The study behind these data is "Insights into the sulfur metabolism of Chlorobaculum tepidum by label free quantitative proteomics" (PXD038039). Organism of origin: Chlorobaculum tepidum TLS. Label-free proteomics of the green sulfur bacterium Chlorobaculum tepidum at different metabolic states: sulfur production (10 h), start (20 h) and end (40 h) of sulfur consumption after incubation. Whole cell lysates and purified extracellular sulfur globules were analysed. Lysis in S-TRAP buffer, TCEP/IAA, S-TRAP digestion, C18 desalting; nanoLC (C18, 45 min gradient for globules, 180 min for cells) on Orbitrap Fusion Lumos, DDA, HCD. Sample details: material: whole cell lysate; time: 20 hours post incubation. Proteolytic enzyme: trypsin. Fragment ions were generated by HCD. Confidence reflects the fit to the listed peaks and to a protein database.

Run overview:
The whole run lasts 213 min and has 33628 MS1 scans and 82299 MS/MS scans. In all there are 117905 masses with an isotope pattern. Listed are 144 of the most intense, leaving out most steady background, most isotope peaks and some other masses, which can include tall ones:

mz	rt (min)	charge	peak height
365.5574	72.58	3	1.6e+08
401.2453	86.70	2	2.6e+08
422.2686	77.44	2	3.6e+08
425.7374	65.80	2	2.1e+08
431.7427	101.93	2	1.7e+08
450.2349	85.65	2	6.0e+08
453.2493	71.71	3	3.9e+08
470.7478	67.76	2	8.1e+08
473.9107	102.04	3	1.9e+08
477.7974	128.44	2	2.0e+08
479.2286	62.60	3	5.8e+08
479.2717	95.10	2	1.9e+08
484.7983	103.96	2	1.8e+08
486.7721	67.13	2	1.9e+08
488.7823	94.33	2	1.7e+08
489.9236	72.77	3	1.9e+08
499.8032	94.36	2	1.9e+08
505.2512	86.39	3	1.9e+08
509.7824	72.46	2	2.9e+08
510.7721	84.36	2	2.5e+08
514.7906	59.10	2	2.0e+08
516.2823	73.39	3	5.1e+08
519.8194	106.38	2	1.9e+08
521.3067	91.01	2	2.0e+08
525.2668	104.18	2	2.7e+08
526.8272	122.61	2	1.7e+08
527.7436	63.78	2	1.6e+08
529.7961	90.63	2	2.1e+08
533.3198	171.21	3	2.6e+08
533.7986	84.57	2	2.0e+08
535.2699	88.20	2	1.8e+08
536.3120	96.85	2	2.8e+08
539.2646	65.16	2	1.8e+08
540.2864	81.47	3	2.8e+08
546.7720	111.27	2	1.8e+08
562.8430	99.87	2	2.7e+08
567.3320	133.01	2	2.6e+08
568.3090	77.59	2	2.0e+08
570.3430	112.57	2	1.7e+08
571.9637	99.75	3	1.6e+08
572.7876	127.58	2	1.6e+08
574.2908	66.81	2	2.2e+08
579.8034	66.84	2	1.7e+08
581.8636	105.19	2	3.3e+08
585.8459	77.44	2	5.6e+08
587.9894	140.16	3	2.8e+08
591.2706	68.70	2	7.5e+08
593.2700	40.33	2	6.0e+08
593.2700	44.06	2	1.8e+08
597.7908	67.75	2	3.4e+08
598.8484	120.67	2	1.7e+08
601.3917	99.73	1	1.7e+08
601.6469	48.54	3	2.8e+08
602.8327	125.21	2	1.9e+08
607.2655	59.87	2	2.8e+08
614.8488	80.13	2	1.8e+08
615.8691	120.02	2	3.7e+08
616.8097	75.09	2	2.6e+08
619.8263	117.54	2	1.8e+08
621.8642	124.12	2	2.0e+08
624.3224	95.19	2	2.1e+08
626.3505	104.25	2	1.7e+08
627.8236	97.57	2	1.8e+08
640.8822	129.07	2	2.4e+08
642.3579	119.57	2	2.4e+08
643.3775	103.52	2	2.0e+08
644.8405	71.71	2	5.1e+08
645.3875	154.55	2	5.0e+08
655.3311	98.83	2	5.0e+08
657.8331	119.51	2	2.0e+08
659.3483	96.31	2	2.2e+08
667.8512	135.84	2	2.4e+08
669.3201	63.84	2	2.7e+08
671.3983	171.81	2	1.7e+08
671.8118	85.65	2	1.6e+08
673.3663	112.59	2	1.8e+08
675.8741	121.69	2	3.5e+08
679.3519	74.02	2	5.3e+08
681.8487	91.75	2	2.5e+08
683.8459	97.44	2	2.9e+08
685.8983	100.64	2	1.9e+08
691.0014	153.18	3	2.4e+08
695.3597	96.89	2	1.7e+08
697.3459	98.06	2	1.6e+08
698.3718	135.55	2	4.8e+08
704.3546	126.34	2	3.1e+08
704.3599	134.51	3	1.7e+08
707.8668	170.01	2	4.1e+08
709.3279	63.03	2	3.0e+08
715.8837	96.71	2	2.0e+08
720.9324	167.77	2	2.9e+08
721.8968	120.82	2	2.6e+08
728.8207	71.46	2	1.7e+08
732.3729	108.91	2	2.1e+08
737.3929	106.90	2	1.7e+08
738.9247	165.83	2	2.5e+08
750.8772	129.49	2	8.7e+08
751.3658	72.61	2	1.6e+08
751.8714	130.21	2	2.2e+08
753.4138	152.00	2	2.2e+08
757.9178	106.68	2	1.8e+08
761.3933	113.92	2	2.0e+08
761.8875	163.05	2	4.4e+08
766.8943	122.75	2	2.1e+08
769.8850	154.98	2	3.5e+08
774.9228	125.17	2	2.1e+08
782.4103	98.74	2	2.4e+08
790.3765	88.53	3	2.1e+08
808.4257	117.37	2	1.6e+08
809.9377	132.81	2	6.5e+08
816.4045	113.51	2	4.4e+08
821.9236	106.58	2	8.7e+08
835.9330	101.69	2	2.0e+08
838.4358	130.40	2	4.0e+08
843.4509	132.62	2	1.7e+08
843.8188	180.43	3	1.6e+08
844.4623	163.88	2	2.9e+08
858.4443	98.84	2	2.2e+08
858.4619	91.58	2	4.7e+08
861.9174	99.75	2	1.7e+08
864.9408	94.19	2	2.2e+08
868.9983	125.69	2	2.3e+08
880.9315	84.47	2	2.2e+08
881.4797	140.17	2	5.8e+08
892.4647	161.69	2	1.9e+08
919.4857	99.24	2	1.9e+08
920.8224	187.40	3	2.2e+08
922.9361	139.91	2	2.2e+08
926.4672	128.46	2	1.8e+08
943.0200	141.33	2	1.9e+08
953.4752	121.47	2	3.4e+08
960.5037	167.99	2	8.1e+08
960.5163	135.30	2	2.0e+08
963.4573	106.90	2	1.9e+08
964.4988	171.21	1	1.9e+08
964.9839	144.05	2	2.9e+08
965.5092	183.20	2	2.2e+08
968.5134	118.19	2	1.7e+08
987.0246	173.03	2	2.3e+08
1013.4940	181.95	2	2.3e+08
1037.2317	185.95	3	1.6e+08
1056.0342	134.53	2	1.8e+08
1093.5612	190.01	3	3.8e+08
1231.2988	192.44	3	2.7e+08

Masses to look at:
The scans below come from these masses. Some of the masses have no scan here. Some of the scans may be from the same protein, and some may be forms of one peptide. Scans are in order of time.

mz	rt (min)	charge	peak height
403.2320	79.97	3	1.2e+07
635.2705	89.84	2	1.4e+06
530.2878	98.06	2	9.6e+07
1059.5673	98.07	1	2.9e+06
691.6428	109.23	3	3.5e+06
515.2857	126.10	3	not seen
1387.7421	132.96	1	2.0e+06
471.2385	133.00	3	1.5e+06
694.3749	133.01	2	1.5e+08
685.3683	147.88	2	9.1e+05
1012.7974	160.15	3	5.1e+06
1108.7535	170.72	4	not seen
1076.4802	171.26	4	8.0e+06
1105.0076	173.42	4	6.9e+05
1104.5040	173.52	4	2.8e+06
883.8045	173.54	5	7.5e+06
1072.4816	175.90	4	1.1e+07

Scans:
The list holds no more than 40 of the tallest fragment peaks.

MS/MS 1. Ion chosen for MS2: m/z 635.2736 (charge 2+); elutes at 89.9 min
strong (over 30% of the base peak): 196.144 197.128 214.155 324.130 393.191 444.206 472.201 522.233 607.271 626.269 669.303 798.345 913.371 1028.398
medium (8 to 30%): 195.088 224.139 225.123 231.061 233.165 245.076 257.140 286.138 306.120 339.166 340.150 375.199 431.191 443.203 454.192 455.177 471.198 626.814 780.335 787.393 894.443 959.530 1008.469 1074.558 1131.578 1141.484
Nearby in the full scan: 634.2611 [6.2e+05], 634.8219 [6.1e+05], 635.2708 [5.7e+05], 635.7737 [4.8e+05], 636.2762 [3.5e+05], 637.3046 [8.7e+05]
Top hit: QLDDEFESMR (confident, 99%)
Source protein: DNA-directed RNA polymerase subunit alpha (rpoA, Q8KAJ8)
Identified fragments: y3 +SMR (393.191) | y4 +E (522.233) | y5 +F (669.303) | y6 +E (798.345) | y7 +D (913.371) | y8 +D (1028.398) | y9 +L (1141.484) | b4 (472.201) | y6-H2O (780.335) | b2-H2O (224.139) | b2-NH3 (225.123) | b3-H2O (339.166) | b3-NH3 (340.150) | b4-H2O (454.192) | b4-NH3 (455.177) | a2 (214.155) | a4 (444.206) | precursor-H2O++ (626.269) | int DD (231.061) | int DE (245.076)

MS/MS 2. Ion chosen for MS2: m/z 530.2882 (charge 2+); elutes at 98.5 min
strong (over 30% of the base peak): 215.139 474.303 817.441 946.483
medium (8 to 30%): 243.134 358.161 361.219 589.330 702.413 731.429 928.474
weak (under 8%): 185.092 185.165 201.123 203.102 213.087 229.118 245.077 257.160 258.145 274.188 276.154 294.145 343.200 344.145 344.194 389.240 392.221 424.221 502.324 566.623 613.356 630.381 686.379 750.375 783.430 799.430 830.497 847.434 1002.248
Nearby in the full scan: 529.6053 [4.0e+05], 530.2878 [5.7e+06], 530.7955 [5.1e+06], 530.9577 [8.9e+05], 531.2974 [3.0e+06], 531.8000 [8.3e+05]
Top hit: IEDLDLSVR (confident, 99%)
Source protein: DNA-directed RNA polymerase subunit alpha (rpoA, Q8KAJ8)
Identified fragments: y2 +VR (274.188) | y3 +S (361.219) | y4 +L (474.303) | y5 +D (589.330) | y6 +L (702.413) | y7 +D (817.441) | y8 +E (946.483) | b2 +IE (243.134) | b3 +D (358.161) | y2-NH3 (257.160) | y3-NH3 (344.194) | y6-NH3++ (343.200) | y7-H2O (799.430) | y8-H2O (928.474) | a2 (215.139) | int LS (201.123) | int DL (229.118) | int ED (245.077) | int DLD (344.145)
Looks chimeric with: ETVTQLLEK, 2+, precursor 530.80. Ions: y2 (276.154) | y3 (389.240) | y4 (502.324) | y5 (630.381) | y6 (731.429) | y7 (830.497)

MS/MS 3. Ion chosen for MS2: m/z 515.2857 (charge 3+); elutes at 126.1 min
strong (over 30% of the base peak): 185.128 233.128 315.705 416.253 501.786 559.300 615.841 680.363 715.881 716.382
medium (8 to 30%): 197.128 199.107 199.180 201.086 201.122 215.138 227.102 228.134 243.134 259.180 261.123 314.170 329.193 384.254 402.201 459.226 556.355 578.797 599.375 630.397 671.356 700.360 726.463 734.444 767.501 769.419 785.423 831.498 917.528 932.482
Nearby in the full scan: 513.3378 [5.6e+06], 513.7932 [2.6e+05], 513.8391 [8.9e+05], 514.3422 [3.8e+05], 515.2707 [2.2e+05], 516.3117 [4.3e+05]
Top hit: LAEIDSLGDLVSRR (probable, 90%)
Source protein: DNA-directed RNA polymerase subunit alpha (rpoA, Q8KAJ8)
Identified fragments: y5 (630.397) | y5++ (315.705) | y9++ (501.786) | y10++ +D (559.300) | y11++ +I (615.841) | y12++ +E (680.363) | y13++ +A (715.881) | b2 +LA (185.128) | b3 +E (314.170) | y7-NH3 (785.423) | y12-H2O++ (671.356) | int AE (201.086) | int SL (201.122) | int EI-CO (215.138) | int EI (243.134) | y13++ iso1 (716.382)

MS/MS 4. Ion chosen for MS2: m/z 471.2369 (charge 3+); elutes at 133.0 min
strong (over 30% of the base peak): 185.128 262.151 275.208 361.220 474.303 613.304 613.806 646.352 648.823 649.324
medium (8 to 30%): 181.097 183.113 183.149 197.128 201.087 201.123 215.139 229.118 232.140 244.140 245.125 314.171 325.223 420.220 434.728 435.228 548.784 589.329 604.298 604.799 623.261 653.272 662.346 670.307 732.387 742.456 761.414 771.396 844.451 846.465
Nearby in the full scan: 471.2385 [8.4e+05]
Top hit: LAEIDSLGDLVSR plus an aluminium ion in place of three protons (+23.958 Da), site not determined (probable, 90%)
Source protein: DNA-directed RNA polymerase subunit alpha (rpoA, Q8KAJ8)
Identified fragments: y2 +SR (262.151) | y3 +V (361.220) | y4 +L (474.303) | y5 +D (589.329) | y6 +G (646.352) | y8 +SL (846.465) | b2 +LA (185.128) | b3 +E (314.171) | b6 +ID[+23.9581]S (653.272) | y2-H2O (244.140) | y2-NH3 (245.125)

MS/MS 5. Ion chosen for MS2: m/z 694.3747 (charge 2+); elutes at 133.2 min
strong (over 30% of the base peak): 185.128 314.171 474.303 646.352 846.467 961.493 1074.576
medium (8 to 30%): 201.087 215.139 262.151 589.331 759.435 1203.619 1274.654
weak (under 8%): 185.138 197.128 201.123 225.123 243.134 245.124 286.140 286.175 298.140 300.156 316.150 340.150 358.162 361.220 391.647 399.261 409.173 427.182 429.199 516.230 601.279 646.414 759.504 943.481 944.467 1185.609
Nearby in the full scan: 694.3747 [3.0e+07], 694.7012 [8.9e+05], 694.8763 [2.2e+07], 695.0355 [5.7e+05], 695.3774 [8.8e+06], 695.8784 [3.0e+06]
Against scan 4, this peptide measures about 23.95 Da lighter. Recurring here: that scan's b2, b3, y2, y3, y4, y5, y6 and y8.
Top hit: LAEIDSLGDLVSR (confident, 99%)
Source protein: DNA-directed RNA polymerase subunit alpha (rpoA, Q8KAJ8)
Identified fragments: y2 +SR (262.151) | y3 +V (361.220) | y4 +L (474.303) | y5 +D (589.331) | y6 +G (646.352) | y7 +L (759.435) | y8 +S (846.467) | y9 +D (961.493) | y10 +I (1074.576) | y11 +E (1203.619) | y12 +A (1274.654) | b2 +LA (185.128) | b3 +E (314.171) | y2-NH3 (245.124) | y9-H2O (943.481) | y9-NH3 (944.467) | y11-H2O (1185.609) | a3 (286.175) | int AE (201.087) | int SL (201.123) | int EI-CO (215.139) | int EI-H2O (225.123) | int EI (243.134) | int LGD (286.140) | int IDS-H2O (298.140) | int IDS (316.150) | int EID-H2O (340.150) | int EID (358.162) | int AEID (429.199)

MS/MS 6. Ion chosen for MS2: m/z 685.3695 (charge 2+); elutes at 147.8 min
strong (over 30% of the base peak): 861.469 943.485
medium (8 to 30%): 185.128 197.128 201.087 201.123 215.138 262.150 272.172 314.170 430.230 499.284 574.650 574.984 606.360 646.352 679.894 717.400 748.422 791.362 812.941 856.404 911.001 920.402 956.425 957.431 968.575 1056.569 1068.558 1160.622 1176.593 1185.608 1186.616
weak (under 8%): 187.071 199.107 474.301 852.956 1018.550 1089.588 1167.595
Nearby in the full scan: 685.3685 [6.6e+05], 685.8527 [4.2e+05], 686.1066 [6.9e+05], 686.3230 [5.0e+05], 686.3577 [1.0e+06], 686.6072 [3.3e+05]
Relative to scan 5, the neutral mass is about 18.01 Da lighter. Shared peaks include scan 5's b2, b3, y2, y4 and y6. Moved by the same mass: that scan's y9 to 943.485, y10 to 1056.569, y11 to 1185.608.
Top hit: LAEID[-18.0106]SLGDLVSR (possible, 55%); alternatively LAEIDS[-18.0106]LGDLVSR (unlikely, 30%)
Source protein: DNA-directed RNA polymerase subunit alpha (rpoA, Q8KAJ8)
Identified fragments (first sequence): y2 +SR (262.150) | y4 +LV (474.301) | y6 +GD (646.352) | y9 +D[-18.0106]SL (943.485) | y10 +I (1056.569) | y11 +E (1185.608) | b2 +LA (185.128) | b3 +E (314.170) | y11-H2O (1167.595) | y11 iso1 (1186.616)

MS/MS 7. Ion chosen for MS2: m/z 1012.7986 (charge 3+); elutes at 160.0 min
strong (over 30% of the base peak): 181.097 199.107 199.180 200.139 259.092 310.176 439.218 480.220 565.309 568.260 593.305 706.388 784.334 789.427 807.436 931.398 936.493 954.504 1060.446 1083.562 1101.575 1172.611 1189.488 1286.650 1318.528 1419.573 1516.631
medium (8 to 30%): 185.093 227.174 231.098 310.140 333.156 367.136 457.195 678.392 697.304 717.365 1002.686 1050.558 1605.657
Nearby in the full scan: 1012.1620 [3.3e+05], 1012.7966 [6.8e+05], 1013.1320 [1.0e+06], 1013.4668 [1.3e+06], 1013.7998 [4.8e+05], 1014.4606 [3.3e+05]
Top hit: IINDHITFFANFSPTEEEFSEEEYK (confident, 99%)
Source protein: DNA-directed RNA polymerase subunit alpha (rpoA, Q8KAJ8)
Identified fragments: y2 +YK (310.176) | y3 +E (439.218) | y4 +E (568.260) | y5 +E (697.304) | y6 +S (784.334) | y7 +F (931.398) | y8 +E (1060.446) | y9 +E (1189.488) | y10 +E (1318.528) | y11 +T (1419.573) | y12 +P (1516.631) | b2 +II (227.174) | b5 +NDH (593.305) | b6 +I (706.388) | b7 +T (807.436) | b8 +F (954.504) | b9 +F (1101.575) | b10 +A (1172.611) | b11 +N (1286.650) | b12++ +F (717.365) | b7-H2O (789.427) | b8-H2O (936.493) | b9-H2O (1083.562) | a2 (199.180) | a5 (565.309) | a6 (678.392) | int PT-H2O (181.097) | int SP (185.093) | int PT (199.107) | int TE (231.098) | int EE (259.092) | int FAN (333.156) | int NDH (367.136) | int PTEE (457.195) | int INDH (480.220)

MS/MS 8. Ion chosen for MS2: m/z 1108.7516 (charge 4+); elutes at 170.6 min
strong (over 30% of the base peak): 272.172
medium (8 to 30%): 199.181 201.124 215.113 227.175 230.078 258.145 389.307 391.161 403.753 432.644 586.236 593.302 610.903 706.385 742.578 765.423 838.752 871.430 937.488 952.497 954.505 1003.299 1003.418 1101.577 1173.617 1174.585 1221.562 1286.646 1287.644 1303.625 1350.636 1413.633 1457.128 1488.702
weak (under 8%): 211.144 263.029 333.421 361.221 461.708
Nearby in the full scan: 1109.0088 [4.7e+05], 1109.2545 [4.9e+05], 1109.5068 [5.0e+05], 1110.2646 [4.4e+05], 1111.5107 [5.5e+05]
Top hit: IINDHITFFANFSPTEEEFSEEEYKQLDDEFESM[+15.9949]RK isolated at M+1 (unlikely, 35%); alternatively IINDHITFFAN[+0.9840]FSPTEEEFSEEEYKQLDDEFESM[+15.9949]RK (unlikely, 20%); alternatively none of these (possible, 45%)
Source protein: DNA-directed RNA polymerase subunit alpha (rpoA, Q8KAJ8), if the peptide is right
Identified fragments (first sequence): y11 (1413.633) | b2 +II (227.175) | b5 +NDH (593.302) | b6 +I (706.385) | b8 +TF (954.505) | b9 +F (1101.577) | b11 +AN (1286.646) | b8-NH3 (937.488) | a2 (199.181) | int PTEEE (586.236) | b11 iso1 (1287.644)

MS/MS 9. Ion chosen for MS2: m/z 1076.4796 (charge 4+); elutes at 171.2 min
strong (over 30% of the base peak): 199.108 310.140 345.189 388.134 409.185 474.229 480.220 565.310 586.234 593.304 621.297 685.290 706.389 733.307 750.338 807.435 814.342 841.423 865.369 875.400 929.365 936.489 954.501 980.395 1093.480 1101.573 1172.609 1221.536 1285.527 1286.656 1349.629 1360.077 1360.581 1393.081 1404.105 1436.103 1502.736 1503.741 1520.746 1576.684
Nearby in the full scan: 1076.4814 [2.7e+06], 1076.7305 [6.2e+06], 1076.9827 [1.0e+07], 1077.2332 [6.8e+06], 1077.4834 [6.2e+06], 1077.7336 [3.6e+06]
Against scan 7, the neutral mass is about 1266.52 Da heavier. The peaks in common include that scan's b5, b6, b7, b8, b9, b10 and b11. Moved by the same mass: scan 7's y2 to 1576.684 (y12 here).
Top hit: IINDHITFFANFSPTEEEFSEEEYKQLDDEFESM[+15.9949]R (probable, 90%)
Source protein: DNA-directed RNA polymerase subunit alpha (rpoA, Q8KAJ8)
Identified fragments: y3 +SM[+15.9949]R (409.185) | y5 +FE (685.290) | y6 +E (814.342) | y7 +D (929.365) | y10 +QLD (1285.527) | y12 +YK (1576.684) | y17+++ (733.307) | b5 (593.304) | b6 +I (706.389) | b7 +T (807.435) | b8 +F (954.501) | b9 +F (1101.573) | b10 +A (1172.609) | b11 +N (1286.656) | b13 +FS (1520.746) | y4-CH4SO (474.229) | y5-CH4SO (621.297) | y6-CH4SO (750.338) | y7-CH4SO (865.369) | y8-CH4SO (980.395) | y9-CH4SO (1093.480) | y10-CH4SO (1221.536) | y11-CH4SO (1349.629) | b6-NH3++ (345.189) | b8-H2O (936.489) | b13-H2O (1502.736) | b13-NH3 (1503.741) | a5 (565.310) | int PT (199.108) | int EEE (388.134) | int INDH (480.220) | int PTEEE (586.234)

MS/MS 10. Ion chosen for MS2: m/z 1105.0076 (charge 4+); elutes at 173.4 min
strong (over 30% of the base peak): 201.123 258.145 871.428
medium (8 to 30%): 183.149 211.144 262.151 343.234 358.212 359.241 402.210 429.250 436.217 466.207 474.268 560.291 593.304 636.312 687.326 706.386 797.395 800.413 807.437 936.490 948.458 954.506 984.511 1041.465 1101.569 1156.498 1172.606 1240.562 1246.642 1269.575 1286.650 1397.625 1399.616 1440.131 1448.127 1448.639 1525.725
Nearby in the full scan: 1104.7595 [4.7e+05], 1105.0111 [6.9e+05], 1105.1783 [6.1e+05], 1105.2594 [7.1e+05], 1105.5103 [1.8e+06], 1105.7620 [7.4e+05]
Top hit: IINDHITFFANFSPTEEEFSEEEYKQLDDEFESMRK isolated at M+2 (probable, 90%)
Source protein: DNA-directed RNA polymerase subunit alpha (rpoA, Q8KAJ8)
Identified fragments: y6 (797.395) | y8 +DE (1041.465) | y9 +D (1156.498) | y10 +L (1269.575) | y11 +Q (1397.625) | y12 +K (1525.725) | y23++ (1448.127) | b5 (593.304) | b6 +I (706.386) | b7 +T (807.437) | b8 +F (954.506) | b9 +F (1101.569) | b10 +A (1172.606) | b11 +N (1286.650) | b8-H2O (936.490) | y23++ iso1 (1448.639)

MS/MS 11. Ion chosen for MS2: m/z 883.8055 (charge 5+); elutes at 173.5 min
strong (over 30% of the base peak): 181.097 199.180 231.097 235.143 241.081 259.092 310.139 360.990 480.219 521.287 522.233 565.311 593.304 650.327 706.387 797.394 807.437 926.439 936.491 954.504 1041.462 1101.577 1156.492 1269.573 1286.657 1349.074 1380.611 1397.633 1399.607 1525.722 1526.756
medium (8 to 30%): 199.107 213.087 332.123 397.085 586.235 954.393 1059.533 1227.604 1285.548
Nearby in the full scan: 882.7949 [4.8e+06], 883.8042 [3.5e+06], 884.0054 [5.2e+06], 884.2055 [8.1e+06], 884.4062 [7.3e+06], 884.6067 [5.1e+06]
Compared with scan 7, this peptide measures about 1378.62 Da heavier. Recurring here: scan 7's b5, b6, b7, b8, b9 and b11.
Top hit: IINDHITFFANFSPTEEEFSEEEYKQLDDEFESMRK (probable, 90%)
Source protein: DNA-directed RNA polymerase subunit alpha (rpoA, Q8KAJ8)
Identified fragments: y4 (521.287) | y5 +E (650.327) | y6 +F (797.394) | y7 +E (926.439) | y8 +D (1041.462) | y9 +D (1156.492) | y10 +L (1269.573) | y11 +Q (1397.633) | y12 +K (1525.722) | y21++ (1349.074) | y22++ +T (1399.607) | b5 (593.304) | b6 +I (706.387) | b7 +T (807.437) | b8 +F (954.504) | b9 +F (1101.577) | b11 +AN (1286.657) | y11-NH3 (1380.611) | b8-H2O (936.491) | a2 (199.180) | a5 (565.311) | int PT-H2O (181.097) | int PT (199.107) | int TE-H2O (213.087) | int TE (231.097) | int EE-H2O (241.081) | int EE (259.092) | int INDH (480.219) | int PTEEE (586.235)

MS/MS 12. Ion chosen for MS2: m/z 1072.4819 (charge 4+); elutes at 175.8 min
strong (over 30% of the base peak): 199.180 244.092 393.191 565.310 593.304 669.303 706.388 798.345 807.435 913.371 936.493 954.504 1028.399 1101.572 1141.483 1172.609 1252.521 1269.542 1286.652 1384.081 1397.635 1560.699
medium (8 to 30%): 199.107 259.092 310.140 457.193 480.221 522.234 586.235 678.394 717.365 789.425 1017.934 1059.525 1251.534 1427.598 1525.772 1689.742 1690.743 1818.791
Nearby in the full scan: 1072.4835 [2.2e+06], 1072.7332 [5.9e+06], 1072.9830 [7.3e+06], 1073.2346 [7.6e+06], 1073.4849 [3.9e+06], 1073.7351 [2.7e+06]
Relative to scan 9, this peptide measures about 15.99 Da lighter. Recurring here: that scan's b5, b6, b7, b8, b9, b10 and b11. Moved by the same mass: scan 9's y3 to 393.191, y5 to 669.303, y6 to 798.345, y7 to 913.371, y10 to 1269.542.
Top hit: IINDHITFFANFSPTEEEFSEEEYKQLDDEFESMR (confident, 99%)
Source protein: DNA-directed RNA polymerase subunit alpha (rpoA, Q8KAJ8)
Identified fragments: y3 +SMR (393.191) | y4 +E (522.234) | y5 +F (669.303) | y6 +E (798.345) | y7 +D (913.371) | y7++ (457.193) | y8 +D (1028.399) | y9 +L (1141.483) | y10 +Q (1269.542) | y11 +K (1397.635) | y12 +Y (1560.699) | y13 +E (1689.742) | y14 +E (1818.791) | y16++ +SE (1017.934) | y22++ (1384.081) | y23++ +S (1427.598) | b5 (593.304) | b6 +I (706.388) | b7 +T (807.435) | b8 +F (954.504) | b9 +F (1101.572) | b10 +A (1172.609) | b11 +N (1286.652) | b12++ +F (717.365) | y10-H2O (1251.534) | y10-NH3 (1252.521) | b7-H2O (789.425) | b8-H2O (936.493) | a2 (199.180) | a5 (565.310) | a6 (678.394) | int PT (199.107) | int EE (259.092) | int INDH (480.221) | int PTEEE (586.235) | y13 iso1 (1690.743)

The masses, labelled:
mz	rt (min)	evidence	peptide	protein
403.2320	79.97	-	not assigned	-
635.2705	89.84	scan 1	QLDDEFESMR	rpoA
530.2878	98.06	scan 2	IEDLDLSVR	rpoA
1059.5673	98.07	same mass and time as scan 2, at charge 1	IEDLDLSVR	rpoA
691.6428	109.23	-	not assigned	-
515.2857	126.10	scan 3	LAEIDSLGDLVSRR	rpoA
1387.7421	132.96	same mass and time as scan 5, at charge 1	LAEIDSLGDLVSR	rpoA
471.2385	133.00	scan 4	LAEIDSLGDLVSR with an aluminium ion in place of three protons (+23.958 Da) (unlocalised)	rpoA
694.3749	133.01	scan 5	LAEIDSLGDLVSR	rpoA
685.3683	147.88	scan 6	LAEID[-18.0106]SLGDLVSR (site uncertain)	rpoA
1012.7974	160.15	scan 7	IINDHITFFANFSPTEEEFSEEEYK	rpoA
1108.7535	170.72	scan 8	IINDHITFFANFSPTEEEFSEEEYKQLDDEFESM[+15.9949]RK isolated at M+1 (only a guess)	rpoA, if the peptide is right
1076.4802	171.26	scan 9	IINDHITFFANFSPTEEEFSEEEYKQLDDEFESM[+15.9949]R	rpoA
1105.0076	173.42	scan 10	IINDHITFFANFSPTEEEFSEEEYKQLDDEFESMRK isolated at M+2	rpoA
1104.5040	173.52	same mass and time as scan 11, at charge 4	IINDHITFFANFSPTEEEFSEEEYKQLDDEFESMRK	rpoA
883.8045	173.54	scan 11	IINDHITFFANFSPTEEEFSEEEYKQLDDEFESMRK	rpoA
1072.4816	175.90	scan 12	IINDHITFFANFSPTEEEFSEEEYKQLDDEFESMR	rpoA

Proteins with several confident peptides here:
- Scans 1, 2, 3, 4, 5, 6, 7, 9, 10, 11 and 12: 7 peptides of DNA-directed RNA polymerase subunit alpha (rpoA, Q8KAJ8). These scans cover residues 219-254, 260-268 and 275-288 of its 328 residues. Scan 8 may belong here too.